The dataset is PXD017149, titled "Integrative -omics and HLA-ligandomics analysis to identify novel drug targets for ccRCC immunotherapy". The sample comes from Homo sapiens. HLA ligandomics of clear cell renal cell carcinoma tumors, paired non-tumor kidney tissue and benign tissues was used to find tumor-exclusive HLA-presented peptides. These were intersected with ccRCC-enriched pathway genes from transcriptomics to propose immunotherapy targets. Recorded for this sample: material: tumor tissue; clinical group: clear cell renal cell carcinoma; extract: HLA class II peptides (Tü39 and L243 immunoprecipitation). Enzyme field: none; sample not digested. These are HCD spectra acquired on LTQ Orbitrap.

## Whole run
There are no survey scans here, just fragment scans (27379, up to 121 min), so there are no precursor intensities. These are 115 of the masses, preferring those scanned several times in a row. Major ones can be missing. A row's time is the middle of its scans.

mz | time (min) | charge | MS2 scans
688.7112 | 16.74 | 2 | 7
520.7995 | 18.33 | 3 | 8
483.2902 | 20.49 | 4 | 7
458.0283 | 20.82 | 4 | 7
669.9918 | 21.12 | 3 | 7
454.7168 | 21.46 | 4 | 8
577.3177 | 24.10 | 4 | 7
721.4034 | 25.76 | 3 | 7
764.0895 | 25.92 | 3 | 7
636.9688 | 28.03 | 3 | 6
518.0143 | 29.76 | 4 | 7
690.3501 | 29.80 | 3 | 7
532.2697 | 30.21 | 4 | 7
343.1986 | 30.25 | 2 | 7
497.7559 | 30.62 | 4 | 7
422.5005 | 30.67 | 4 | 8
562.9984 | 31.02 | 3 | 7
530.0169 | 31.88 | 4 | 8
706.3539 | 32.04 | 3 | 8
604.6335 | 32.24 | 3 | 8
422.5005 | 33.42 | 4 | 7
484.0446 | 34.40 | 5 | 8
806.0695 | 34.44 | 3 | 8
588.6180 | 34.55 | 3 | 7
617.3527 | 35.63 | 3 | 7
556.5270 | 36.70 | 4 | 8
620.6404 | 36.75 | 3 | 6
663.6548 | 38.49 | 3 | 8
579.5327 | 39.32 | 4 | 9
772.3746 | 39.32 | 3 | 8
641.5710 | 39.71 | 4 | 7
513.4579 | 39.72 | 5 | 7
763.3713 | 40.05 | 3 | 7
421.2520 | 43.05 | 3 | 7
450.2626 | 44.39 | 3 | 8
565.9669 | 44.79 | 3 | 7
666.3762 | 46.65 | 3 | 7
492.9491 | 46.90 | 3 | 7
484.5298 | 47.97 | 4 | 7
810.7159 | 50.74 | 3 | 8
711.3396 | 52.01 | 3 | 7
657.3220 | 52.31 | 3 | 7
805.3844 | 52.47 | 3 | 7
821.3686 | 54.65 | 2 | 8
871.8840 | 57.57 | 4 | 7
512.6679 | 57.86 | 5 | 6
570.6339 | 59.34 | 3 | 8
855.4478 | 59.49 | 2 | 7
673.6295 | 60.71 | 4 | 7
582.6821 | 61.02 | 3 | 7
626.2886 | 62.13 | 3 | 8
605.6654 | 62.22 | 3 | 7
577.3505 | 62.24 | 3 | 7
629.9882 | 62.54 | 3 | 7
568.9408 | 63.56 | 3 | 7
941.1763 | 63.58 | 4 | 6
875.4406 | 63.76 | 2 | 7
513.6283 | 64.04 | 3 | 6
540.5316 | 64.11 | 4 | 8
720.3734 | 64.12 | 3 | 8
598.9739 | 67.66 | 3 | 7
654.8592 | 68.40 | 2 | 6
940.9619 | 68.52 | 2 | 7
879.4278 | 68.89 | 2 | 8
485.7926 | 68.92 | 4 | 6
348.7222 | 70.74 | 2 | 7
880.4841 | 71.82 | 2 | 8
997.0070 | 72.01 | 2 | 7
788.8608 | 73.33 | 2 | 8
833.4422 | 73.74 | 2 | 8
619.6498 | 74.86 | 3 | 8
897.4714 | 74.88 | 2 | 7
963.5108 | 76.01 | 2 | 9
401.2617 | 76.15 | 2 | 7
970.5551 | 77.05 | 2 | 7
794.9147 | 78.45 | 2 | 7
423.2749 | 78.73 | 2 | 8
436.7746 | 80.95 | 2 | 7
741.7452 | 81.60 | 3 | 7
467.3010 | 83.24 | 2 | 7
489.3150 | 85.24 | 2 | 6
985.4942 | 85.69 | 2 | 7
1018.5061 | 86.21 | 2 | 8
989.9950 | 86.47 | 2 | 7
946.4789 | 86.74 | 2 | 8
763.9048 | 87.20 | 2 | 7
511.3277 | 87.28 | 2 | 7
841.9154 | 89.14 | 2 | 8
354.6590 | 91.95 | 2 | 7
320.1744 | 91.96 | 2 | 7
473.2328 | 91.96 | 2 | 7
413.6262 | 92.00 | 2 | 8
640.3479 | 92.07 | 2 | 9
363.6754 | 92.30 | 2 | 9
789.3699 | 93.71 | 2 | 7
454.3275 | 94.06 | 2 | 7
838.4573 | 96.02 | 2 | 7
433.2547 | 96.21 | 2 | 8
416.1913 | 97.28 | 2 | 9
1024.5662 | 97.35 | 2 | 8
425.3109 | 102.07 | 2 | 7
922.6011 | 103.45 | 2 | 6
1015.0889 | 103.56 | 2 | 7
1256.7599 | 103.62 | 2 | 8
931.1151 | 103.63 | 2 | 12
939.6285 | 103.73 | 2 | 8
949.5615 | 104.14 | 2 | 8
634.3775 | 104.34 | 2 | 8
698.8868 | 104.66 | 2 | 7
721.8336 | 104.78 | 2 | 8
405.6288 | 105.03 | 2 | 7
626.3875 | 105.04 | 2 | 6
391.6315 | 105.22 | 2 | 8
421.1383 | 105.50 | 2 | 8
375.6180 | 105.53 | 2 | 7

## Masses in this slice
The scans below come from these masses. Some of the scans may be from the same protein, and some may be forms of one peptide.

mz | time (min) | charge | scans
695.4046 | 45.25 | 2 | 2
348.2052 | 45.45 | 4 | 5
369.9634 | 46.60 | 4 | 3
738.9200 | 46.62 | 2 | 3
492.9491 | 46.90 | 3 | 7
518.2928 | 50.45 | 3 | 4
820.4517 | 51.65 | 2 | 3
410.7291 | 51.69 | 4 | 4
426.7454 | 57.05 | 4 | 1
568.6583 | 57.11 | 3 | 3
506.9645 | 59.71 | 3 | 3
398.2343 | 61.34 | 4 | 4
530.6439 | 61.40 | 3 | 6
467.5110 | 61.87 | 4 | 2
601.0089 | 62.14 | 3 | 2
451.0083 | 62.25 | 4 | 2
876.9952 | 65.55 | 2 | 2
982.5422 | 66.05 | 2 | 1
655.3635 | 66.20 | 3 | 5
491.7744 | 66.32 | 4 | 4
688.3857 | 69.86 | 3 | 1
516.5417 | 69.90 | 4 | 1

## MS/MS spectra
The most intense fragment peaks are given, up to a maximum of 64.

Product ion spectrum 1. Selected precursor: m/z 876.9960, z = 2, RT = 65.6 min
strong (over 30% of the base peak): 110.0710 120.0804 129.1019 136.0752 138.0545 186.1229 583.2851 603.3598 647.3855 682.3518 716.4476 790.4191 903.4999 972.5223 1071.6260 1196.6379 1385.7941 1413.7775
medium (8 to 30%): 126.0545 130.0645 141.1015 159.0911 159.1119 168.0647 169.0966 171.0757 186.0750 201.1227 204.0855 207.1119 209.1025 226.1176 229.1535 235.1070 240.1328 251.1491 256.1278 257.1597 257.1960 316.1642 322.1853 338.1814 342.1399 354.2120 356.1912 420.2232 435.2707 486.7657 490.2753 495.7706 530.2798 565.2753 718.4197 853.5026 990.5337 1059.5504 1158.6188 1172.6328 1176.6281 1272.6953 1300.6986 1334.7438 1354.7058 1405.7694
Ranking:
  YAGKYVPAIAHLIHSL (90%)
Interpreted peaks:
m/z 356.1912: y(3)
m/z 1071.6260: y(10)
m/z 235.1070: b(2)
m/z 420.2232: b(4)
m/z 583.2851: b(5)
m/z 682.3518: b(6)
m/z 201.1227: y(2)-H2O
m/z 338.1814: y(3)-H2O
m/z 565.2753: b(5)-H2O
m/z 207.1119: a(2)
m/z 257.1597: int. AGK
m/z 322.1853: int. IAH
m/z 435.2707: int. IAHL
m/z 490.2753: int. PAIAH
m/z 603.3598: int. PAIAHL
m/z 110.0710: imm(H)
m/z 136.0752: imm(Y)

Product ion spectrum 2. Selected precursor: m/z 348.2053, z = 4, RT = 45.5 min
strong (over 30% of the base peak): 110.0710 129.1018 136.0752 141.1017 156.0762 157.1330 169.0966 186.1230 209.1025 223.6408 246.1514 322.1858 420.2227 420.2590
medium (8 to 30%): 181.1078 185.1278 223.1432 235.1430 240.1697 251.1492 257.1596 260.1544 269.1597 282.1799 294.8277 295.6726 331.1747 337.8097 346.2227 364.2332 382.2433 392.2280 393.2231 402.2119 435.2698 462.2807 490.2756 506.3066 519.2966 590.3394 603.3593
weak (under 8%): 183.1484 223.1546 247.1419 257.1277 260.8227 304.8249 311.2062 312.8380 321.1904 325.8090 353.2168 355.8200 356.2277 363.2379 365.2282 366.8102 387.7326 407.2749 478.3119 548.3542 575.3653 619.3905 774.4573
Ranking:
  AGKYVPAIAHLIH (99%)
Interpreted peaks:
m/z 156.0762: y(1)
m/z 269.1597: y(2)
m/z 382.2433: y(3)
m/z 590.3394: y(5)
m/z 295.6726: y(5)²⁺
m/z 235.1430: y(6)³⁺
m/z 774.4573: y(7)
m/z 387.7326: y(7)²⁺
m/z 257.1596: b(3)
m/z 420.2227: b(4)
m/z 251.1492: y(2)-H2O
m/z 364.2332: y(3)-H2O
m/z 402.2119: b(4)-H2O
m/z 392.2280: a(4)
m/z 282.1799: int. PAI
m/z 322.1858: int. IAH
m/z 353.2168: int. PAIA
m/z 393.2231: int. AIAH
m/z 435.2698: int. IAHL
m/z 490.2756: int. PAIAH
m/z 603.3593: int. PAIAHL
m/z 110.0710: imm(H)
m/z 136.0752: imm(Y)

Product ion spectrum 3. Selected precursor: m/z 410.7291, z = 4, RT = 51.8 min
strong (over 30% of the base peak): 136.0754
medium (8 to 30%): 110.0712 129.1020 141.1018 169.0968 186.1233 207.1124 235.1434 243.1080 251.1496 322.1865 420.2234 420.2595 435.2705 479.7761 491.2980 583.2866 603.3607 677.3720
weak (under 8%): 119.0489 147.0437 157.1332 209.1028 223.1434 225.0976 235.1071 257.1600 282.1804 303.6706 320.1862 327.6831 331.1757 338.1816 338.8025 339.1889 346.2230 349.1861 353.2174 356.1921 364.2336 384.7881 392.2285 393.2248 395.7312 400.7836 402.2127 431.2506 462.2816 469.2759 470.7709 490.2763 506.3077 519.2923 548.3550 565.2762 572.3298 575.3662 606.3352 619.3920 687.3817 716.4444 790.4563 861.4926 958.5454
Against scan 1, the neutral mass is about 113.09 Da lighter. Recurring here: that scan's b(2), b(4) and b(5). Shifted by that mass: scan 1's y(3) to 243.1080 (y(2) here), y(10) to 958.5454 (y(9) here).
Ranking:
  YAGKYVPAIAHLIHS (99%)
Interpreted peaks:
m/z 243.1080: y(2)
m/z 356.1921: y(3)
m/z 469.2759: y(4)
m/z 235.1434: y(4)²⁺
m/z 606.3352: y(5)
m/z 303.6706: y(5)²⁺
m/z 677.3720: y(6)
m/z 339.1889: y(6)²⁺
m/z 790.4563: y(7)
m/z 395.7312: y(7)²⁺
m/z 861.4926: y(8)
m/z 431.2506: y(8)²⁺
m/z 958.5454: y(9)
m/z 479.7761: y(9)²⁺
m/z 320.1862: y(9)³⁺
m/z 235.1071: b(2)
m/z 420.2234: b(4)
m/z 583.2866: b(5)
m/z 225.0976: y(2)-H2O
m/z 338.1816: y(3)-H2O
m/z 470.7709: y(9)-H2O²⁺
m/z 402.2127: b(4)-H2O
m/z 565.2762: b(5)-H2O
m/z 207.1124: a(2)
m/z 392.2285: a(4)
m/z 141.1018: int. PA-CO
m/z 169.0968: int. PA
m/z 186.1233: int. GK
m/z 209.1028: int. AH
m/z 251.1496: int. HL
m/z 257.1600: int. AGK
m/z 282.1804: int. PAI
m/z 322.1865: int. IAH
m/z 349.1861: int. GKY
m/z 353.2174: int. PAIA
m/z 364.2336: int. HLI
m/z 393.2248: int. AIAH
m/z 435.2705: int. IAHL
m/z 490.2763: int. PAIAH
m/z 603.3607: int. PAIAHL
m/z 110.0712: imm(H)
m/z 136.0754: imm(Y)

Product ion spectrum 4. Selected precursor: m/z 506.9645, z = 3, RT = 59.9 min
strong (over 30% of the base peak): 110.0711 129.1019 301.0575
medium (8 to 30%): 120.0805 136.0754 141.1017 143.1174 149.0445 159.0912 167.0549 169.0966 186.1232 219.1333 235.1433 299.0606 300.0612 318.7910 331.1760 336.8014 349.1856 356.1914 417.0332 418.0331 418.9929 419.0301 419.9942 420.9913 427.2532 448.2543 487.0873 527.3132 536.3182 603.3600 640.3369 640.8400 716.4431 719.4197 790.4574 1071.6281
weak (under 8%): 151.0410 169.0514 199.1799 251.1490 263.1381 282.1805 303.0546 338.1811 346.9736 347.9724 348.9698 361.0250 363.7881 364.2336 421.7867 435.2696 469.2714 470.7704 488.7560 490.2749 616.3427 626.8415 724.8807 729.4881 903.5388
Compared with scan 1, this peptide measures about 234.11 Da lighter. Shared peaks include that scan's y(3) and y(10). Moved by the same mass: scan 1's b(4) to 186.1232 (b(2) here), b(5) to 349.1856 (b(3) here), b(6) to 448.2543 (b(4) here).
Ranking:
  GKYVPAIAHLIHSL (99%)
Interpreted peaks:
m/z 219.1333: y(2)
m/z 356.1914: y(3)
m/z 469.2714: y(4)
m/z 235.1433: y(4)²⁺
m/z 719.4197: y(6)
m/z 790.4574: y(7)
m/z 903.5388: y(8)
m/z 1071.6281: y(10)
m/z 536.3182: y(10)²⁺
m/z 186.1232: b(2)
m/z 349.1856: b(3)
m/z 448.2543: b(4)
m/z 616.3427: b(6)
m/z 338.1811: y(3)-H2O
m/z 527.3132: y(10)-H2O²⁺
m/z 169.0966: b(2)-NH3
m/z 331.1760: b(3)-H2O
m/z 282.1805: int. PAI
m/z 364.2336: int. HLI
m/z 435.2696: int. IAHL
m/z 490.2749: int. PAIAH
m/z 603.3600: int. PAIAHL
m/z 110.0711: imm(H)
m/z 136.0754: imm(Y)

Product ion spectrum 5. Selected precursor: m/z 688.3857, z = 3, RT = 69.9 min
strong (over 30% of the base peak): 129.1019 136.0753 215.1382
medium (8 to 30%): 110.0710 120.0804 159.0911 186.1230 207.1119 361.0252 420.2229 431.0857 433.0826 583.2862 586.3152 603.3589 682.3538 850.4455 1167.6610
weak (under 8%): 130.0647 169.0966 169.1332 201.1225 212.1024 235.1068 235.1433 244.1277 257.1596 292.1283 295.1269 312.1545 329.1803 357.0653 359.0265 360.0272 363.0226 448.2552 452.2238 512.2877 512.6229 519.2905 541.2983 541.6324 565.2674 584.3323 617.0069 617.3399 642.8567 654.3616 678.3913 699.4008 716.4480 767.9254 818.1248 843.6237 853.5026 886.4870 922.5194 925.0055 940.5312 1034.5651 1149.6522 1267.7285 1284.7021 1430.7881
Relative to scan 1, this peptide measures about 310.16 Da heavier. The peaks in common include that scan's b(2), b(4), b(5) and b(6).
Ranking:
  YAGKYVPAIAHLIHSLNPV (99%)
Interpreted peaks:
m/z 215.1382: y(2)
m/z 329.1803: y(3)
m/z 235.1068: b(2)
m/z 292.1283: b(3)
m/z 420.2229: b(4)
m/z 583.2862: b(5)
m/z 682.3538: b(6)
m/z 850.4455: b(8)
m/z 1034.5651: b(10)
m/z 586.3152: b(11)²⁺
m/z 1284.7021: b(12)
m/z 642.8567: b(12)²⁺
m/z 699.4008: b(13)²⁺
m/z 767.9254: b(14)²⁺
m/z 925.0055: b(17)²⁺
m/z 312.1545: y(3)-NH3
m/z 207.1119: a(2)
m/z 654.3616: a(6)
m/z 169.0966: int. PA
m/z 186.1230: int. GK
m/z 201.1225: int. SL
m/z 212.1024: int. NP
m/z 257.1596: int. AGK
m/z 448.2552: int. GKYV
m/z 452.2238: int. HSLN
m/z 603.3589: int. PAIAHL
m/z 110.0710: imm(H)
m/z 136.0753: imm(Y)

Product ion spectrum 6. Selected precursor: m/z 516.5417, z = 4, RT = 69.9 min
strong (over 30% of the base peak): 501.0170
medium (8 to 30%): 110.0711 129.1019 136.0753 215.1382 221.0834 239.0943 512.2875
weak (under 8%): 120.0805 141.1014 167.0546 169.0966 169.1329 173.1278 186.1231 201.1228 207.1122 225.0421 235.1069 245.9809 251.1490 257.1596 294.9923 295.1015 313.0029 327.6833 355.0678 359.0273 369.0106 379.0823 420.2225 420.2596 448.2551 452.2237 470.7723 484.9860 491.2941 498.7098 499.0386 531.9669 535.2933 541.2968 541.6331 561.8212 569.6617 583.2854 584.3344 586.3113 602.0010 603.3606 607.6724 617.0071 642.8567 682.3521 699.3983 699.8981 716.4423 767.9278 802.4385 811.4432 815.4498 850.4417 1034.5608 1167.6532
The same neutral mass as scan 5, in a different charge state and at about the same time. Shared peaks include scan 5's b(6), b(8), b(10), b(11)²⁺, b(12)²⁺, b(13)²⁺, b(14)²⁺ and y(2).
Ranking:
  YAGKYVPAIAHLIHSLNPV (99%)
Interpreted peaks:
m/z 215.1382: y(2)
m/z 235.1069: b(2)
m/z 420.2225: b(4)
m/z 583.2854: b(5)
m/z 682.3521: b(6)
m/z 850.4417: b(8)
m/z 1034.5608: b(10)
m/z 586.3113: b(11)²⁺
m/z 642.8567: b(12)²⁺
m/z 699.3983: b(13)²⁺
m/z 767.9278: b(14)²⁺
m/z 512.2875: b(14)³⁺
m/z 811.4432: b(15)²⁺
m/z 541.2968: b(15)³⁺
m/z 617.0071: b(17)³⁺
m/z 802.4385: b(15)-H2O²⁺
m/z 207.1122: a(2)
m/z 257.1596: int. AGK
m/z 448.2551: int. GKYV
m/z 452.2237: int. HSLN
m/z 603.3606: int. PAIAHL
m/z 110.0711: imm(H)
m/z 136.0753: imm(Y)
m/z 541.6331: b(15)³⁺ isotope

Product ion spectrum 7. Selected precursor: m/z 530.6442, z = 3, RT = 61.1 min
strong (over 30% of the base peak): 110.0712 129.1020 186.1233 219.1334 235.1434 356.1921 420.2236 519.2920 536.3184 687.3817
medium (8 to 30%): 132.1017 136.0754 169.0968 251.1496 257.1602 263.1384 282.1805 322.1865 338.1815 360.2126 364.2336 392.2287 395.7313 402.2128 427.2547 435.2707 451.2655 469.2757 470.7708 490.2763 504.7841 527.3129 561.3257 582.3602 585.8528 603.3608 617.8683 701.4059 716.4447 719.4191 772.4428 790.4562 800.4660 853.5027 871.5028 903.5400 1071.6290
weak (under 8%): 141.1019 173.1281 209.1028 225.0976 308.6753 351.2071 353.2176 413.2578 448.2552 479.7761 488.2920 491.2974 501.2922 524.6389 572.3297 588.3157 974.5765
Relative to scan 4, this peptide measures about 71.04 Da heavier. The peaks in common include scan 4's y(3), y(4), y(4)²⁺, y(6), y(7), y(8), y(10) and y(10)²⁺. Moved by the same mass: that scan's b(2) to 257.1602 (b(3) here), b(3) to 420.2236 (b(4) here), b(4) to 519.2920 (b(5) here), b(6) to 687.3817 (b(7) here).
Ranking:
  AGKYVPAIAHLIHSL (99%)
Interpreted peaks:
m/z 132.1017: y(1)
m/z 219.1334: y(2)
m/z 356.1921: y(3)
m/z 469.2757: y(4)
m/z 235.1434: y(4)²⁺
m/z 582.3602: y(5)
m/z 719.4191: y(6)
m/z 360.2126: y(6)²⁺
m/z 790.4562: y(7)
m/z 395.7313: y(7)²⁺
m/z 903.5400: y(8)
m/z 974.5765: y(9)
m/z 1071.6290: y(10)
m/z 536.3184: y(10)²⁺
m/z 585.8528: y(11)²⁺
m/z 257.1602: b(3)
m/z 420.2236: b(4)
m/z 519.2920: b(5)
m/z 308.6753: b(6)²⁺
m/z 687.3817: b(7)
m/z 800.4660: b(8)
m/z 871.5028: b(9)
m/z 504.7841: b(10)²⁺
m/z 561.3257: b(11)²⁺
m/z 617.8683: b(12)²⁺
m/z 338.1815: y(3)-H2O
m/z 451.2655: y(4)-H2O
m/z 701.4059: y(6)-H2O
m/z 351.2071: y(6)-H2O²⁺
m/z 772.4428: y(7)-H2O
m/z 527.3129: y(10)-H2O²⁺
m/z 402.2128: b(4)-H2O
m/z 392.2287: a(4)
m/z 491.2974: a(5)
m/z 524.6389: parent-H2O³⁺
m/z 141.1019: int. PA-CO
m/z 169.0968: int. PA
m/z 186.1233: int. GK
m/z 209.1028: int. AH
m/z 225.0976: int. HS
m/z 251.1496: int. HL
m/z 263.1384: int. YV
m/z 282.1805: int. PAI
m/z 322.1865: int. IAH
m/z 353.2176: int. PAIA
m/z 364.2336: int. HLI
m/z 435.2707: int. IAHL
m/z 448.2552: int. GKYV
m/z 490.2763: int. PAIAH
m/z 501.2922: int. HLIH
m/z 603.3608: int. PAIAHL
m/z 110.0712: imm(H)
m/z 136.0754: imm(Y)

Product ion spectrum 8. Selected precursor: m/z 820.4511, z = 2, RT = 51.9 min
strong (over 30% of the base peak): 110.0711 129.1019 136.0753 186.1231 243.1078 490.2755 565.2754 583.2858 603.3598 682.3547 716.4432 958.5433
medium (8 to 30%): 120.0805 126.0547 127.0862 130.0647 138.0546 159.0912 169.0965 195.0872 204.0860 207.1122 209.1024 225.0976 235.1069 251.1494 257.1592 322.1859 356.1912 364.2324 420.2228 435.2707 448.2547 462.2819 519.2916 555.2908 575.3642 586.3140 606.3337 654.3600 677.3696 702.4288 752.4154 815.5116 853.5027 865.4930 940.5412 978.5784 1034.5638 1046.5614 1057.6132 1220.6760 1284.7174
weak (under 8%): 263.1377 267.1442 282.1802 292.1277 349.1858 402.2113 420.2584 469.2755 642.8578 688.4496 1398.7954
Same neutral mass as scan 3, at another charge and at about the same time. Shared peaks include scan 3's b(4), b(5), y(2), y(3), y(4), y(5), y(6) and y(9).
Ranking:
  YAGKYVPAIAHLIHS (99%)
Interpreted peaks:
m/z 243.1078: y(2)
m/z 356.1912: y(3)
m/z 469.2755: y(4)
m/z 606.3337: y(5)
m/z 677.3696: y(6)
m/z 958.5433: y(9)
m/z 1057.6132: y(10)
m/z 1220.6760: y(11)
m/z 235.1069: b(2)
m/z 292.1277: b(3)
m/z 420.2228: b(4)
m/z 583.2858: b(5)
m/z 682.3547: b(6)
m/z 1034.5638: b(10)
m/z 586.3140: b(11)²⁺
m/z 1284.7174: b(12)
m/z 642.8578: b(12)²⁺
m/z 225.0976: y(2)-H2O
m/z 940.5412: y(9)-H2O
m/z 402.2113: b(4)-H2O
m/z 565.2754: b(5)-H2O
m/z 207.1122: a(2)
m/z 555.2908: a(5)
m/z 654.3600: a(6)
m/z 169.0965: int. PA
m/z 186.1231: int. GK
m/z 209.1024: int. AH
m/z 251.1494: int. HL
m/z 257.1592: int. AGK
m/z 263.1377: int. YV
m/z 282.1802: int. PAI
m/z 322.1859: int. IAH
m/z 349.1858: int. GKY
m/z 364.2324: int. HLI
m/z 435.2707: int. IAHL
m/z 448.2547: int. GKYV
m/z 490.2755: int. PAIAH
m/z 603.3598: int. PAIAHL
m/z 110.0711: imm(H)
m/z 136.0753: imm(Y)

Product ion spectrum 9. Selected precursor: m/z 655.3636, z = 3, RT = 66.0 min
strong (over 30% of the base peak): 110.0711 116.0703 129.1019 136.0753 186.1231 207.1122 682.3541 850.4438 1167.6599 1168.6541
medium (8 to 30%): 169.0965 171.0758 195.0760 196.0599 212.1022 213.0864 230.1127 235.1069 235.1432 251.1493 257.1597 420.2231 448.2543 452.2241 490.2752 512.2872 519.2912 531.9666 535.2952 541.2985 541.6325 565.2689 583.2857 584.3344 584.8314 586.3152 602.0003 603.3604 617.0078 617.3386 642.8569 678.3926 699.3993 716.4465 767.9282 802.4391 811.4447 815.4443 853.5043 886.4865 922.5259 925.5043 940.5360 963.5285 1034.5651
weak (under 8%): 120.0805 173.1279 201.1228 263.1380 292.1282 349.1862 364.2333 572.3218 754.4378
Against scan 5, this peptide measures about 99.07 Da lighter. The peaks in common include scan 5's b(5), b(6), b(8), b(10), b(11)²⁺, b(12)²⁺, b(13)²⁺ and b(14)²⁺. Moved by the same mass: that scan's y(2) to 116.0703 (y(1) here), y(3) to 230.1127 (y(2) here).
Ranking:
  YAGKYVPAIAHLIHSLNP (99%)
Interpreted peaks:
m/z 116.0703: y(1)
m/z 230.1127: y(2)
m/z 235.1069: b(2)
m/z 292.1282: b(3)
m/z 420.2231: b(4)
m/z 583.2857: b(5)
m/z 682.3541: b(6)
m/z 850.4438: b(8)
m/z 963.5285: b(9)
m/z 1034.5651: b(10)
m/z 586.3152: b(11)²⁺
m/z 642.8569: b(12)²⁺
m/z 699.3993: b(13)²⁺
m/z 767.9282: b(14)²⁺
m/z 811.4447: b(15)²⁺
m/z 212.1022: y(2)-H2O
m/z 213.0864: y(2)-NH3
m/z 1167.6599: y(11)-H2O
m/z 1168.6541: y(11)-NH3
m/z 584.3344: y(11)-H2O²⁺
m/z 584.8314: y(11)-NH3²⁺
m/z 802.4391: b(15)-H2O²⁺
m/z 207.1122: a(2)
m/z 169.0965: int. PA
m/z 173.1279: int. SL-CO
m/z 186.1231: int. GK
m/z 201.1228: int. SL
m/z 235.1432: int. YV-CO
m/z 251.1493: int. HL
m/z 257.1597: int. AGK
m/z 263.1380: int. YV
m/z 349.1862: int. GKY
m/z 364.2333: int. HLI
m/z 448.2543: int. GKYV
m/z 452.2241: int. HSLN
m/z 490.2752: int. PAIAH
m/z 603.3604: int. PAIAHL
m/z 110.0711: imm(H)
m/z 136.0753: imm(Y)

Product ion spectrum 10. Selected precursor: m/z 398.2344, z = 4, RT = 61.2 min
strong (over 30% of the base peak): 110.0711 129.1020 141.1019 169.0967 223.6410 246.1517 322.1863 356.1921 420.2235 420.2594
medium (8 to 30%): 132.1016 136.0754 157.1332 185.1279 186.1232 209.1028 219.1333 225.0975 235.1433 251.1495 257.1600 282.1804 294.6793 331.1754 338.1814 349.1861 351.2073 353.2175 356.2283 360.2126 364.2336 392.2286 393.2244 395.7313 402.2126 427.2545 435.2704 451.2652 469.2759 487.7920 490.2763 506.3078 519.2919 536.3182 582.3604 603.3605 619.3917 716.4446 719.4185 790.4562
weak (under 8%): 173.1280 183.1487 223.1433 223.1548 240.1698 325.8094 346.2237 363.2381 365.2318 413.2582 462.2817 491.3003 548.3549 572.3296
Same neutral mass as scan 7, in a different charge state and at about the same time. Shared peaks include that scan's y(4), y(4)²⁺, y(5), y(6), y(6)²⁺, y(7), y(7)²⁺ and y(10)²⁺.
Ranking:
  AGKYVPAIAHLIHSL (99%)
Interpreted peaks:
m/z 132.1016: y(1)
m/z 219.1333: y(2)
m/z 356.1921: y(3)
m/z 469.2759: y(4)
m/z 235.1433: y(4)²⁺
m/z 582.3604: y(5)
m/z 719.4185: y(6)
m/z 360.2126: y(6)²⁺
m/z 790.4562: y(7)
m/z 395.7313: y(7)²⁺
m/z 487.7920: y(9)²⁺
m/z 536.3182: y(10)²⁺
m/z 257.1600: b(3)
m/z 420.2235: b(4)
m/z 519.2919: b(5)
m/z 338.1814: y(3)-H2O
m/z 451.2652: y(4)-H2O
m/z 351.2073: y(6)-H2O²⁺
m/z 402.2126: b(4)-H2O
m/z 392.2286: a(4)
m/z 491.3003: a(5)
m/z 282.1804: int. PAI
m/z 322.1863: int. IAH
m/z 349.1861: int. GKY
m/z 353.2175: int. PAIA
m/z 364.2336: int. HLI
m/z 393.2244: int. AIAH
m/z 435.2704: int. IAHL
m/z 490.2763: int. PAIAH
m/z 603.3605: int. PAIAHL
m/z 110.0711: imm(H)
m/z 136.0754: imm(Y)

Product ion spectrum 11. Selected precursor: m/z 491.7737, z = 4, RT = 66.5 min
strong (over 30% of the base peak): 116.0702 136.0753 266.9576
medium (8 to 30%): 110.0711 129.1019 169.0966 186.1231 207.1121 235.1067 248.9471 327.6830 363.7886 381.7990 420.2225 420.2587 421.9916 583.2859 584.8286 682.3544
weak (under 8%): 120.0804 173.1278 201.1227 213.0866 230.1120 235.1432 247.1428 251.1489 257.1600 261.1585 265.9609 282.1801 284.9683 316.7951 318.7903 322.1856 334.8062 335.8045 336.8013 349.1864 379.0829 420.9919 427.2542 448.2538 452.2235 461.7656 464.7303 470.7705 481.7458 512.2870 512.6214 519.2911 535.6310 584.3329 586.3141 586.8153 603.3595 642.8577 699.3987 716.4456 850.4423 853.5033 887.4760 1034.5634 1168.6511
The same neutral mass as scan 9, in a different charge state and at about the same time. The peaks in common include scan 9's b(6), b(8), b(10), b(11)²⁺, b(12)²⁺, b(13)²⁺, y(1) and y(2).
Ranking:
  YAGKYVPAIAHLIHSLNP (99%)
Interpreted peaks:
m/z 116.0702: y(1)
m/z 230.1120: y(2)
m/z 235.1067: b(2)
m/z 420.2225: b(4)
m/z 583.2859: b(5)
m/z 682.3544: b(6)
m/z 850.4423: b(8)
m/z 1034.5634: b(10)
m/z 586.3141: b(11)²⁺
m/z 642.8577: b(12)²⁺
m/z 699.3987: b(13)²⁺
m/z 512.2870: b(14)³⁺
m/z 213.0866: y(2)-NH3
m/z 1168.6511: y(11)-NH3
m/z 584.3329: y(11)-H2O²⁺
m/z 584.8286: y(11)-NH3²⁺
m/z 207.1121: a(2)
m/z 257.1600: int. AGK
m/z 282.1801: int. PAI
m/z 322.1856: int. IAH
m/z 349.1864: int. GKY
m/z 448.2538: int. GKYV
m/z 452.2235: int. HSLN
m/z 603.3595: int. PAIAHL
m/z 110.0711: imm(H)
m/z 136.0753: imm(Y)
m/z 512.6214: b(14)³⁺ isotope
m/z 586.8153: b(11)²⁺ isotope

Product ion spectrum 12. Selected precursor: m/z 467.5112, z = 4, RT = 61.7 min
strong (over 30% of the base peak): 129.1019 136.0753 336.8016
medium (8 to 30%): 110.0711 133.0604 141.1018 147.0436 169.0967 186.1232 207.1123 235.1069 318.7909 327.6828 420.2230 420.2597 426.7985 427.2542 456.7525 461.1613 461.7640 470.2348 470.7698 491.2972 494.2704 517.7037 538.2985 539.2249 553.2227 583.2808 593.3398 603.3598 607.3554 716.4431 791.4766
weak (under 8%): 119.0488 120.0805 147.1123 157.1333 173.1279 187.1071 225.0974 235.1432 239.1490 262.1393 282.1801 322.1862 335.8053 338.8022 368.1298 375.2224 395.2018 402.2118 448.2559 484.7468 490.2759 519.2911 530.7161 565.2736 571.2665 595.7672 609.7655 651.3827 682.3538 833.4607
Relative to scan 11, this peptide measures about 97.05 Da lighter. Shared peaks include scan 11's b(2), b(4), b(5) and b(6). Shifted by that mass: that scan's y(2) to 133.0604 (y(1) here).
Ranking:
  YAGKYVPAIAHLIHSLN (90%)
Interpreted peaks:
m/z 133.0604: y(1)
m/z 470.2348: y(4)
m/z 833.4607: y(7)
m/z 593.3398: y(11)²⁺
m/z 235.1069: b(2)
m/z 420.2230: b(4)
m/z 583.2808: b(5)
m/z 682.3538: b(6)
m/z 402.2118: b(4)-H2O
m/z 565.2736: b(5)-H2O
m/z 207.1123: a(2)
m/z 282.1801: int. PAI
m/z 322.1862: int. IAH
m/z 448.2559: int. GKYV
m/z 490.2759: int. PAIAH
m/z 603.3598: int. PAIAHL
m/z 110.0711: imm(H)
m/z 136.0753: imm(Y)

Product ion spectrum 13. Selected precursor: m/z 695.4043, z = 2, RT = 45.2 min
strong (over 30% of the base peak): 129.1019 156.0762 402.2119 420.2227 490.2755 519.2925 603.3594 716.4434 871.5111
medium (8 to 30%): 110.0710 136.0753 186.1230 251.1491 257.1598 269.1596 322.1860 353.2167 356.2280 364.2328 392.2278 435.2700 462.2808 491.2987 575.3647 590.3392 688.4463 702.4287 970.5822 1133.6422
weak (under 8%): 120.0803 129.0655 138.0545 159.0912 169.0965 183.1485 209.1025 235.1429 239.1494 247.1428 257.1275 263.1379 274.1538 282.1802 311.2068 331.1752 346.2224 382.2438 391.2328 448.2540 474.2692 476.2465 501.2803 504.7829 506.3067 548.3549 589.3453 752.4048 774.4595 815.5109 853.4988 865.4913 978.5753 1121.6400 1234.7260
The same neutral mass as scan 2, at another charge and at about the same time. Recurring here: scan 2's b(3), b(4), y(1), y(2), y(3), y(5) and y(7).
Ranking:
  AGKYVPAIAHLIH (99%)
Interpreted peaks:
m/z 156.0762: y(1)
m/z 269.1596: y(2)
m/z 382.2438: y(3)
m/z 590.3392: y(5)
m/z 774.4595: y(7)
m/z 970.5822: y(9)
m/z 1133.6422: y(10)
m/z 129.0655: b(2)
m/z 257.1598: b(3)
m/z 420.2227: b(4)
m/z 519.2925: b(5)
m/z 504.7829: b(10)²⁺
m/z 1121.6400: b(11)
m/z 1234.7260: b(12)
m/z 251.1491: y(2)-H2O
m/z 364.2328: y(3)-H2O
m/z 239.1494: b(3)-H2O
m/z 402.2119: b(4)-H2O
m/z 501.2803: b(5)-H2O
m/z 392.2278: a(4)
m/z 491.2987: a(5)
m/z 169.0965: int. PA
m/z 186.1230: int. GK
m/z 209.1025: int. AH
m/z 235.1429: int. YV-CO
m/z 263.1379: int. YV
m/z 282.1802: int. PAI
m/z 322.1860: int. IAH
m/z 353.2167: int. PAIA
m/z 391.2328: int. KYV
m/z 435.2700: int. IAHL
m/z 448.2540: int. GKYV
m/z 490.2755: int. PAIAH
m/z 603.3594: int. PAIAHL
m/z 110.0710: imm(H)
m/z 136.0753: imm(Y)

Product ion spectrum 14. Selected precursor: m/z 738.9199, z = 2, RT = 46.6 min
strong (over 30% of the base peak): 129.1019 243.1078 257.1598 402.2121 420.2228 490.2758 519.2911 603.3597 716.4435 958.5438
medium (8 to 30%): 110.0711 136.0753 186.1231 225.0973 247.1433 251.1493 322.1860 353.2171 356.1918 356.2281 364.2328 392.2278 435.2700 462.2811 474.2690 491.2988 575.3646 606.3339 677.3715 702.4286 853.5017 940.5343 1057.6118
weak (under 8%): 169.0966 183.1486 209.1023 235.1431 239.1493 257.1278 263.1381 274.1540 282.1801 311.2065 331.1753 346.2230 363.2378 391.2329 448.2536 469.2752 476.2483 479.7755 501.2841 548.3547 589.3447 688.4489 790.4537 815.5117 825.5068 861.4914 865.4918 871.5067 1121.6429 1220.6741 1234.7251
Compared with scan 13, the neutral mass is about 87.03 Da heavier. Recurring here: scan 13's b(3), b(4), b(5), b(11) and b(12). Moved by the same mass: that scan's y(1) to 243.1078 (y(2) here), y(2) to 356.1918 (y(3) here), y(3) to 469.2752 (y(4) here), y(5) to 677.3715 (y(6) here), y(7) to 861.4914 (y(8) here).
Ranking:
  AGKYVPAIAHLIHS (99%)
Interpreted peaks:
m/z 243.1078: y(2)
m/z 356.1918: y(3)
m/z 469.2752: y(4)
m/z 606.3339: y(5)
m/z 677.3715: y(6)
m/z 790.4537: y(7)
m/z 861.4914: y(8)
m/z 958.5438: y(9)
m/z 479.7755: y(9)²⁺
m/z 1057.6118: y(10)
m/z 1220.6741: y(11)
m/z 257.1598: b(3)
m/z 420.2228: b(4)
m/z 519.2911: b(5)
m/z 871.5067: b(9)
m/z 1121.6429: b(11)
m/z 1234.7251: b(12)
m/z 225.0973: y(2)-H2O
m/z 940.5343: y(9)-H2O
m/z 239.1493: b(3)-H2O
m/z 402.2121: b(4)-H2O
m/z 501.2841: b(5)-H2O
m/z 392.2278: a(4)
m/z 491.2988: a(5)
m/z 169.0966: int. PA
m/z 186.1231: int. GK
m/z 209.1023: int. AH
m/z 235.1431: int. YV-CO
m/z 251.1493: int. HL
m/z 263.1381: int. YV
m/z 282.1801: int. PAI
m/z 322.1860: int. IAH
m/z 353.2171: int. PAIA
m/z 364.2328: int. HLI
m/z 391.2329: int. KYV
m/z 435.2700: int. IAHL
m/z 448.2536: int. GKYV
m/z 490.2758: int. PAIAH
m/z 603.3597: int. PAIAHL
m/z 110.0711: imm(H)
m/z 136.0753: imm(Y)

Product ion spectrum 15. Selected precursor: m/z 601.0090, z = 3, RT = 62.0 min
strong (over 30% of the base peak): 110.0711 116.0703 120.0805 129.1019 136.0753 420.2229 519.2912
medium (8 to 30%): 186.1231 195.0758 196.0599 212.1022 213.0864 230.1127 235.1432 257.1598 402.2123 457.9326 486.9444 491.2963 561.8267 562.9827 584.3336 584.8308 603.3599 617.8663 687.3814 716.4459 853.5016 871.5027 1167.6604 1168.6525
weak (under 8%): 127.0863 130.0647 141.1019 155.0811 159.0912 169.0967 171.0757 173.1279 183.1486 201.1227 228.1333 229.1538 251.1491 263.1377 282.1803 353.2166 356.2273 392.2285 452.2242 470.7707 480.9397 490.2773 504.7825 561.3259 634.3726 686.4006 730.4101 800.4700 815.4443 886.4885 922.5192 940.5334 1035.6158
Compared with scan 11, the neutral mass is about 163.06 Da lighter. Shared peaks include that scan's y(1) and y(2). Shifted by that mass: that scan's b(4) to 257.1598 (b(3) here), b(5) to 420.2229 (b(4) here), b(6) to 519.2912 (b(5) here), b(8) to 687.3814 (b(7) here), b(10) to 871.5027 (b(9) here).
Ranking:
  AGKYVPAIAHLIHSLNP (99%)
Interpreted peaks:
m/z 116.0703: y(1)
m/z 230.1127: y(2)
m/z 257.1598: b(3)
m/z 420.2229: b(4)
m/z 519.2912: b(5)
m/z 687.3814: b(7)
m/z 800.4700: b(8)
m/z 871.5027: b(9)
m/z 504.7825: b(10)²⁺
m/z 561.3259: b(11)²⁺
m/z 617.8663: b(12)²⁺
m/z 686.4006: b(13)²⁺
m/z 212.1022: y(2)-H2O
m/z 213.0864: y(2)-NH3
m/z 1167.6604: y(11)-H2O
m/z 1168.6525: y(11)-NH3
m/z 584.3336: y(11)-H2O²⁺
m/z 584.8308: y(11)-NH3²⁺
m/z 120.0805: b(3)-H2O²⁺
m/z 402.2123: b(4)-H2O
m/z 392.2285: a(4)
m/z 491.2963: a(5)
m/z 141.1019: int. PA-CO
m/z 169.0967: int. PA
m/z 173.1279: int. SL-CO
m/z 186.1231: int. GK
m/z 201.1227: int. SL
m/z 228.1333: int. LN
m/z 235.1432: int. YV-CO
m/z 251.1491: int. HL
m/z 263.1377: int. YV
m/z 282.1803: int. PAI
m/z 353.2166: int. PAIA
m/z 452.2242: int. HSLN
m/z 490.2773: int. PAIAH
m/z 603.3599: int. PAIAHL
m/z 110.0711: imm(H)
m/z 136.0753: imm(Y)

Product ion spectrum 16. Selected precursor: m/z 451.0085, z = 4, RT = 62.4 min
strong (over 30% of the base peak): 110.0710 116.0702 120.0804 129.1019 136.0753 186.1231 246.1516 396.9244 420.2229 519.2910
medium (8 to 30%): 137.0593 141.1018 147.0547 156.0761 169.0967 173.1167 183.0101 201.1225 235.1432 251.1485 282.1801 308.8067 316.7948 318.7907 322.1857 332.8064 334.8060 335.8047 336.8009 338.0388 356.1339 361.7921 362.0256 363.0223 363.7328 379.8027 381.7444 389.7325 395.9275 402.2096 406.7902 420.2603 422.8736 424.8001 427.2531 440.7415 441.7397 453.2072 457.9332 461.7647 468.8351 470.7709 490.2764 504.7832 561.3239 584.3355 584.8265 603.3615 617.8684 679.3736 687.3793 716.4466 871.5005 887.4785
Same neutral mass as scan 15, at another charge and at about the same time. Shared peaks include that scan's b(4), b(5), b(7), b(9), b(10)²⁺, b(11)²⁺, b(12)²⁺ and y(1).
Ranking:
  AGKYVPAIAHLIHSLNP (99%)
Interpreted peaks:
m/z 116.0702: y(1)
m/z 420.2229: b(4)
m/z 519.2910: b(5)
m/z 687.3793: b(7)
m/z 871.5005: b(9)
m/z 504.7832: b(10)²⁺
m/z 561.3239: b(11)²⁺
m/z 617.8684: b(12)²⁺
m/z 457.9332: b(13)³⁺
m/z 584.3355: y(11)-H2O²⁺
m/z 584.8265: y(11)-NH3²⁺
m/z 120.0804: b(3)-H2O²⁺
m/z 402.2096: b(4)-H2O
m/z 427.2531: b(9)-H2O²⁺
m/z 282.1801: int. PAI
m/z 322.1857: int. IAH
m/z 490.2764: int. PAIAH
m/z 603.3615: int. PAIAHL
m/z 110.0710: imm(H)
m/z 136.0753: imm(Y)

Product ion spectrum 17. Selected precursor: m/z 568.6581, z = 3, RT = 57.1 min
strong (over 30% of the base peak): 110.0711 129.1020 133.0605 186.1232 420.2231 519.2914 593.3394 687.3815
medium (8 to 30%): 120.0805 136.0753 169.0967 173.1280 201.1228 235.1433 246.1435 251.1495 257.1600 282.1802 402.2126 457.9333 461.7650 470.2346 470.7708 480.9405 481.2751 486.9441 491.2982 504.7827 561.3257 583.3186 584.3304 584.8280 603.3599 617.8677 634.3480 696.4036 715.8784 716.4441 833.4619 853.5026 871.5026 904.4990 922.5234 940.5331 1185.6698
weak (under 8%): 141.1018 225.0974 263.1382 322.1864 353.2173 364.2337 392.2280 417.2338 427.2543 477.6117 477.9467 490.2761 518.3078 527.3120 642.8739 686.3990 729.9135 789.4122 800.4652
Against scan 16, this peptide measures about 97.05 Da lighter. Recurring here: that scan's b(4), b(5), b(7), b(9), b(10)²⁺, b(11)²⁺ and b(12)²⁺.
Ranking:
  AGKYVPAIAHLIHSLN (99%)
Interpreted peaks:
m/z 133.0605: y(1)
m/z 246.1435: y(2)
m/z 470.2346: y(4)
m/z 583.3186: y(5)
m/z 696.4036: y(6)
m/z 833.4619: y(7)
m/z 417.2338: y(7)²⁺
m/z 904.4990: y(8)
m/z 1185.6698: y(11)
m/z 593.3394: y(11)²⁺
m/z 642.8739: y(12)²⁺
m/z 257.1600: b(3)
m/z 420.2231: b(4)
m/z 519.2914: b(5)
m/z 687.3815: b(7)
m/z 800.4652: b(8)
m/z 871.5026: b(9)
m/z 504.7827: b(10)²⁺
m/z 561.3257: b(11)²⁺
m/z 617.8677: b(12)²⁺
m/z 686.3990: b(13)²⁺
m/z 729.9135: b(14)²⁺
m/z 584.3304: y(11)-H2O²⁺
m/z 584.8280: y(11)-NH3²⁺
m/z 120.0805: b(3)-H2O²⁺
m/z 402.2126: b(4)-H2O
m/z 392.2280: a(4)
m/z 491.2982: a(5)
m/z 141.1018: int. PA-CO
m/z 169.0967: int. PA
m/z 173.1280: int. SL-CO
m/z 186.1232: int. GK
m/z 201.1228: int. SL
m/z 225.0974: int. HS
m/z 235.1433: int. YV-CO
m/z 251.1495: int. HL
m/z 263.1382: int. YV
m/z 282.1802: int. PAI
m/z 322.1864: int. IAH
m/z 353.2173: int. PAIA
m/z 364.2337: int. HLI
m/z 490.2761: int. PAIAH
m/z 603.3599: int. PAIAHL
m/z 110.0711: imm(H)
m/z 136.0753: imm(Y)

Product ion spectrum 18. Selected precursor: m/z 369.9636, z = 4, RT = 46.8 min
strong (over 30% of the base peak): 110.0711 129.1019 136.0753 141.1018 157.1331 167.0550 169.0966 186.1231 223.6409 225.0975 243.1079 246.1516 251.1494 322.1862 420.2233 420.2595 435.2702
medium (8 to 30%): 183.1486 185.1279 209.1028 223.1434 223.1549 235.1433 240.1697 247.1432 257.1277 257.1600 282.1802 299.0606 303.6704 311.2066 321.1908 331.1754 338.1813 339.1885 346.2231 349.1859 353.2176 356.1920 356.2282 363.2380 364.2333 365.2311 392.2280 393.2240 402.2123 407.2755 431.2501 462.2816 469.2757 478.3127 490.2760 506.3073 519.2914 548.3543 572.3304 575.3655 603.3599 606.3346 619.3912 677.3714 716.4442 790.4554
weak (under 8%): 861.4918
The same neutral mass as scan 14, in a different charge state and at about the same time. Shared peaks include scan 14's b(5), y(2), y(3), y(4), y(5), y(6), y(7) and y(8).
Ranking:
  AGKYVPAIAHLIHS (99%)
Interpreted peaks:
m/z 243.1079: y(2)
m/z 356.1920: y(3)
m/z 469.2757: y(4)
m/z 235.1433: y(4)²⁺
m/z 606.3346: y(5)
m/z 303.6704: y(5)²⁺
m/z 677.3714: y(6)
m/z 339.1885: y(6)²⁺
m/z 790.4554: y(7)
m/z 861.4918: y(8)
m/z 431.2501: y(8)²⁺
m/z 257.1600: b(3)
m/z 420.2233: b(4)
m/z 519.2914: b(5)
m/z 225.0975: y(2)-H2O
m/z 338.1813: y(3)-H2O
m/z 402.2123: b(4)-H2O
m/z 392.2280: a(4)
m/z 282.1802: int. PAI
m/z 322.1862: int. IAH
m/z 349.1859: int. GKY
m/z 353.2176: int. PAIA
m/z 364.2333: int. HLI
m/z 393.2240: int. AIAH
m/z 435.2702: int. IAHL
m/z 490.2760: int. PAIAH
m/z 603.3599: int. PAIAHL
m/z 110.0711: imm(H)
m/z 136.0753: imm(Y)

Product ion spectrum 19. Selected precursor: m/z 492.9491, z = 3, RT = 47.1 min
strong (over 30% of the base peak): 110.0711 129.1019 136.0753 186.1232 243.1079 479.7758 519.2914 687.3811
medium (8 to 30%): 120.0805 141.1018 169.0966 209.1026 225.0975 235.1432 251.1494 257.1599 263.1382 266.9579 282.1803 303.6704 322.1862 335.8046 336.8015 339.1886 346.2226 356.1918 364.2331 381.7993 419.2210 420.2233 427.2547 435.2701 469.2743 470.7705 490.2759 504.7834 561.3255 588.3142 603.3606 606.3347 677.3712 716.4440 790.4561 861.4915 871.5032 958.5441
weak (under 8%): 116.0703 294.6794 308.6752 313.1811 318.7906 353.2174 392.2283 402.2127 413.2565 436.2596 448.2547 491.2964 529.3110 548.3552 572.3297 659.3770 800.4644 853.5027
The same neutral mass as scan 18, in a different charge state and at about the same time. The peaks in common include scan 18's y(4), y(4)²⁺, y(5), y(5)²⁺, y(6), y(6)²⁺, y(7) and y(8).
Ranking:
  AGKYVPAIAHLIHS (99%)
Interpreted peaks:
m/z 243.1079: y(2)
m/z 356.1918: y(3)
m/z 469.2743: y(4)
m/z 235.1432: y(4)²⁺
m/z 606.3347: y(5)
m/z 303.6704: y(5)²⁺
m/z 677.3712: y(6)
m/z 339.1886: y(6)²⁺
m/z 790.4561: y(7)
m/z 861.4915: y(8)
m/z 958.5441: y(9)
m/z 479.7758: y(9)²⁺
m/z 529.3110: y(10)²⁺
m/z 257.1599: b(3)
m/z 420.2233: b(4)
m/z 519.2914: b(5)
m/z 308.6752: b(6)²⁺
m/z 687.3811: b(7)
m/z 800.4644: b(8)
m/z 871.5032: b(9)
m/z 504.7834: b(10)²⁺
m/z 561.3255: b(11)²⁺
m/z 225.0975: y(2)-H2O
m/z 470.7705: y(9)-H2O²⁺
m/z 120.0805: b(3)-H2O²⁺
m/z 402.2127: b(4)-H2O
m/z 392.2283: a(4)
m/z 491.2964: a(5)
m/z 141.1018: int. PA-CO
m/z 169.0966: int. PA
m/z 186.1232: int. GK
m/z 209.1026: int. AH
m/z 251.1494: int. HL
m/z 263.1382: int. YV
m/z 282.1803: int. PAI
m/z 322.1862: int. IAH
m/z 353.2174: int. PAIA
m/z 364.2331: int. HLI
m/z 435.2701: int. IAHL
m/z 448.2547: int. GKYV
m/z 490.2759: int. PAIAH
m/z 603.3606: int. PAIAHL
m/z 110.0711: imm(H)
m/z 136.0753: imm(Y)

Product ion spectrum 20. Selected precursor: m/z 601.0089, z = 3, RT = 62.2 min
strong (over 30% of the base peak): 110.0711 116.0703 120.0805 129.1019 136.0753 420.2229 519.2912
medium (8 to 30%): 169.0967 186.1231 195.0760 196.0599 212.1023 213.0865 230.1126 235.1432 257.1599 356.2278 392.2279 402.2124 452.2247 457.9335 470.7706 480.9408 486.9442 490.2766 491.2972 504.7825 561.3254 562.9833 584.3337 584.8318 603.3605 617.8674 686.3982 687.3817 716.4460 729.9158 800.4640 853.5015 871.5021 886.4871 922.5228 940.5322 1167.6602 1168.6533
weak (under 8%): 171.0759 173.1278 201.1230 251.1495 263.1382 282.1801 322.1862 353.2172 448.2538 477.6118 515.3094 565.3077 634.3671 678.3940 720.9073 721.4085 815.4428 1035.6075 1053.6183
The same neutral mass as scan 16, at another charge and at about the same time. Shared peaks include scan 16's b(4), b(5), b(7), b(9), b(10)²⁺, b(11)²⁺, b(12)²⁺ and y(1).
Ranking:
  AGKYVPAIAHLIHSLNP (99%)
Interpreted peaks:
m/z 116.0703: y(1)
m/z 230.1126: y(2)
m/z 257.1599: b(3)
m/z 420.2229: b(4)
m/z 519.2912: b(5)
m/z 687.3817: b(7)
m/z 800.4640: b(8)
m/z 871.5021: b(9)
m/z 504.7825: b(10)²⁺
m/z 561.3254: b(11)²⁺
m/z 617.8674: b(12)²⁺
m/z 686.3982: b(13)²⁺
m/z 729.9158: b(14)²⁺
m/z 212.1023: y(2)-H2O
m/z 213.0865: y(2)-NH3
m/z 1167.6602: y(11)-H2O
m/z 1168.6533: y(11)-NH3
m/z 584.3337: y(11)-H2O²⁺
m/z 584.8318: y(11)-NH3²⁺
m/z 120.0805: b(3)-H2O²⁺
m/z 402.2124: b(4)-H2O
m/z 720.9073: b(14)-H2O²⁺
m/z 392.2279: a(4)
m/z 491.2972: a(5)
m/z 169.0967: int. PA
m/z 173.1278: int. SL-CO
m/z 186.1231: int. GK
m/z 201.1230: int. SL
m/z 235.1432: int. YV-CO
m/z 251.1495: int. HL
m/z 263.1382: int. YV
m/z 282.1801: int. PAI
m/z 322.1862: int. IAH
m/z 353.2172: int. PAIA
m/z 448.2538: int. GKYV
m/z 452.2247: int. HSLN
m/z 490.2766: int. PAIAH
m/z 603.3605: int. PAIAHL
m/z 110.0711: imm(H)
m/z 136.0753: imm(Y)
m/z 721.4085: b(14)-H2O²⁺ isotope

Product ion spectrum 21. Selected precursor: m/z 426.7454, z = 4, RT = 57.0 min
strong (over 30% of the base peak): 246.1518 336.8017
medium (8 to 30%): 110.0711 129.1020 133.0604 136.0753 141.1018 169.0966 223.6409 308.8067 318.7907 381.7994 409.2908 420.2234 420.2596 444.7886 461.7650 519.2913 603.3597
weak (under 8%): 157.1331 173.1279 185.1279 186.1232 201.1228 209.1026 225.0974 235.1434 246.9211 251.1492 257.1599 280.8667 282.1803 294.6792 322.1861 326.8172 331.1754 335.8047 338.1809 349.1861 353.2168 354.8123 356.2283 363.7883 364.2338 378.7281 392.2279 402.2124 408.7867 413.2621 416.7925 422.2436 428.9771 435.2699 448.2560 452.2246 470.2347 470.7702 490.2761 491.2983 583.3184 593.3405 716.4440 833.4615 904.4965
The same neutral mass as scan 17, at another charge and at about the same time. Shared peaks include scan 17's b(4), b(5), y(1), y(4), y(5), y(7), y(8) and y(11)²⁺.
Ranking:
  AGKYVPAIAHLIHSLN (99%)
Interpreted peaks:
m/z 133.0604: y(1)
m/z 470.2347: y(4)
m/z 583.3184: y(5)
m/z 833.4615: y(7)
m/z 904.4965: y(8)
m/z 593.3405: y(11)²⁺
m/z 257.1599: b(3)
m/z 420.2234: b(4)
m/z 519.2913: b(5)
m/z 452.2246: y(4)-H2O
m/z 402.2124: b(4)-H2O
m/z 392.2279: a(4)
m/z 491.2983: a(5)
m/z 422.2436: parent-H2O⁴⁺
m/z 282.1803: int. PAI
m/z 322.1861: int. IAH
m/z 338.1809: int. IHS
m/z 349.1861: int. GKY
m/z 353.2168: int. PAIA
m/z 364.2338: int. HLI
m/z 435.2699: int. IAHL
m/z 448.2560: int. GKYV
m/z 490.2761: int. PAIAH
m/z 603.3597: int. PAIAHL
m/z 110.0711: imm(H)
m/z 136.0753: imm(Y)

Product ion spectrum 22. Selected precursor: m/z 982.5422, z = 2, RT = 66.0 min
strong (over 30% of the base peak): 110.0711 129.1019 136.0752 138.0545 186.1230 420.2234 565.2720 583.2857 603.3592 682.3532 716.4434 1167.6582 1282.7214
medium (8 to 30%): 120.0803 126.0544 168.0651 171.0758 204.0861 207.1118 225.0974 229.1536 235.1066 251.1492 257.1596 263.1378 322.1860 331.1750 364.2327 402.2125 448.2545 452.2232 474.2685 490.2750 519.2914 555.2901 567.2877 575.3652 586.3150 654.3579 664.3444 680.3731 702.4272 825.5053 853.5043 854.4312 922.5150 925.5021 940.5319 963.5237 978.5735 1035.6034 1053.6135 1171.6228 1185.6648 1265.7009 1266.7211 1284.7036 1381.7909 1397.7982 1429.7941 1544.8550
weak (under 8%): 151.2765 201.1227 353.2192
Same neutral mass as scan 9, in a different charge state and at about the same time. The peaks in common include that scan's b(2), b(4), b(5), b(6), b(9) and b(11)²⁺.
Ranking:
  YAGKYVPAIAHLIHSLNP (98%)
Interpreted peaks:
m/z 567.2877: y(5)
m/z 680.3731: y(6)
m/z 1185.6648: y(11)
m/z 1282.7214: y(12)
m/z 1381.7909: y(13)
m/z 1544.8550: y(14)
m/z 235.1066: b(2)
m/z 420.2234: b(4)
m/z 583.2857: b(5)
m/z 682.3532: b(6)
m/z 963.5237: b(9)
m/z 1171.6228: b(11)
m/z 586.3150: b(11)²⁺
m/z 1284.7036: b(12)
m/z 1397.7982: b(13)
m/z 1167.6582: y(11)-H2O
m/z 1265.7009: y(12)-NH3
m/z 402.2125: b(4)-H2O
m/z 565.2720: b(5)-H2O
m/z 664.3444: b(6)-H2O
m/z 207.1118: a(2)
m/z 555.2901: a(5)
m/z 654.3579: a(6)
m/z 186.1230: int. GK
m/z 201.1227: int. SL
m/z 225.0974: int. HS
m/z 251.1492: int. HL
m/z 257.1596: int. AGK
m/z 263.1378: int. YV
m/z 322.1860: int. IAH
m/z 353.2192: int. PAIA
m/z 364.2327: int. HLI
m/z 448.2545: int. GKYV
m/z 452.2232: int. HSLN
m/z 490.2750: int. PAIAH
m/z 603.3592: int. PAIAHL
m/z 110.0711: imm(H)
m/z 136.0752: imm(Y)

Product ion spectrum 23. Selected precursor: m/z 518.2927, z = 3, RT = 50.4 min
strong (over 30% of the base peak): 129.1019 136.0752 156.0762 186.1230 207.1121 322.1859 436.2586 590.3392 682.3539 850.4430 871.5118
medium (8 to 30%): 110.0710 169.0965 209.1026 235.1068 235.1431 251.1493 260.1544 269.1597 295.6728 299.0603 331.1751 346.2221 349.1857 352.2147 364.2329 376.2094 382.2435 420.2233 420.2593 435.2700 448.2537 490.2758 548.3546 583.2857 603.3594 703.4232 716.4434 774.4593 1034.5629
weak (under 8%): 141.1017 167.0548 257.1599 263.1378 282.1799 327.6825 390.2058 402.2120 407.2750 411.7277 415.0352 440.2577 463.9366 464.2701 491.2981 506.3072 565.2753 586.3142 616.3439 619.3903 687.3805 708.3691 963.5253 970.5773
Against scan 3, this peptide measures about 87.03 Da lighter. Recurring here: that scan's b(2), b(4) and b(5). Moved by the same mass, divided by the ion's charge: scan 3's y(2) to 156.0762 (y(1) here), y(3) to 269.1597 (y(2) here), y(4) to 382.2435 (y(3) here), y(5)²⁺ to 260.1544 (y(4)²⁺ here), y(6) to 590.3392 (y(5) here).
Ranking:
  YAGKYVPAIAHLIH (99%)
Interpreted peaks:
m/z 156.0762: y(1)
m/z 269.1597: y(2)
m/z 382.2435: y(3)
m/z 260.1544: y(4)²⁺
m/z 590.3392: y(5)
m/z 295.6728: y(5)²⁺
m/z 703.4232: y(6)
m/z 352.2147: y(6)²⁺
m/z 774.4593: y(7)
m/z 871.5118: y(8)
m/z 436.2586: y(8)²⁺
m/z 970.5773: y(9)
m/z 440.2577: y(12)³⁺
m/z 463.9366: y(13)³⁺
m/z 235.1068: b(2)
m/z 420.2233: b(4)
m/z 583.2857: b(5)
m/z 682.3539: b(6)
m/z 390.2058: b(7)²⁺
m/z 850.4430: b(8)
m/z 963.5253: b(9)
m/z 1034.5629: b(10)
m/z 586.3142: b(11)²⁺
m/z 251.1493: y(2)-H2O
m/z 364.2329: y(3)-H2O
m/z 402.2120: b(4)-H2O
m/z 565.2753: b(5)-H2O
m/z 207.1121: a(2)
m/z 141.1017: int. PA-CO
m/z 169.0965: int. PA
m/z 186.1230: int. GK
m/z 209.1026: int. AH
m/z 235.1431: int. YV-CO
m/z 257.1599: int. AGK
m/z 263.1378: int. YV
m/z 282.1799: int. PAI
m/z 322.1859: int. IAH
m/z 349.1857: int. GKY
m/z 435.2700: int. IAHL
m/z 448.2537: int. GKYV
m/z 490.2758: int. PAIAH
m/z 603.3594: int. PAIAHL
m/z 110.0710: imm(H)
m/z 136.0752: imm(Y)
m/z 464.2701: y(13)³⁺ isotope

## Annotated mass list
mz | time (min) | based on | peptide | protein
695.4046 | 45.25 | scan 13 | AGKYVPAIAHLIH | CPVL
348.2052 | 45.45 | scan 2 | AGKYVPAIAHLIH | CPVL
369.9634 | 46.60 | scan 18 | AGKYVPAIAHLIHS | CPVL
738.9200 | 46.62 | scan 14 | AGKYVPAIAHLIHS | CPVL
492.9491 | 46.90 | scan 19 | AGKYVPAIAHLIHS | CPVL
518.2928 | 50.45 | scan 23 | YAGKYVPAIAHLIH | CPVL
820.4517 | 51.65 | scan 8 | YAGKYVPAIAHLIHS | CPVL
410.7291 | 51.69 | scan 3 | YAGKYVPAIAHLIHS | CPVL
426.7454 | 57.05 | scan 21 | AGKYVPAIAHLIHSLN | CPVL
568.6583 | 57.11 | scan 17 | AGKYVPAIAHLIHSLN | CPVL
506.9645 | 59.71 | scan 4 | GKYVPAIAHLIHSL | CPVL
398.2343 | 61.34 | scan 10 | AGKYVPAIAHLIHSL | CPVL
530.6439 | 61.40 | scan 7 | AGKYVPAIAHLIHSL | CPVL
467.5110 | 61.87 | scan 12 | YAGKYVPAIAHLIHSLN | CPVL
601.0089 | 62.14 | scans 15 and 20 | AGKYVPAIAHLIHSLNP | CPVL
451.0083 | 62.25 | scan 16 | AGKYVPAIAHLIHSLNP | CPVL
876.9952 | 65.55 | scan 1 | YAGKYVPAIAHLIHSL | CPVL
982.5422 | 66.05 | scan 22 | YAGKYVPAIAHLIHSLNP | CPVL
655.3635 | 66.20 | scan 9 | YAGKYVPAIAHLIHSLNP | CPVL
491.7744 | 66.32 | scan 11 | YAGKYVPAIAHLIHSLNP | CPVL
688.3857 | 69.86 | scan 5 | YAGKYVPAIAHLIHSLNPV | CPVL
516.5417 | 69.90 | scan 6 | YAGKYVPAIAHLIHSLNPV | CPVL

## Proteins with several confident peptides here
- Scans 1, 2, 3, 4, 5, 6, 7, 8, 9, 10, 11, 12, 13, 14, 15, 16, 17, 18, 19, 20, 21, 22 and 23: 12 peptides of Probable serine carboxypeptidase CPVL (CPVL, Q9H3G5). These scans cover residues 205-223 of its 476 residues.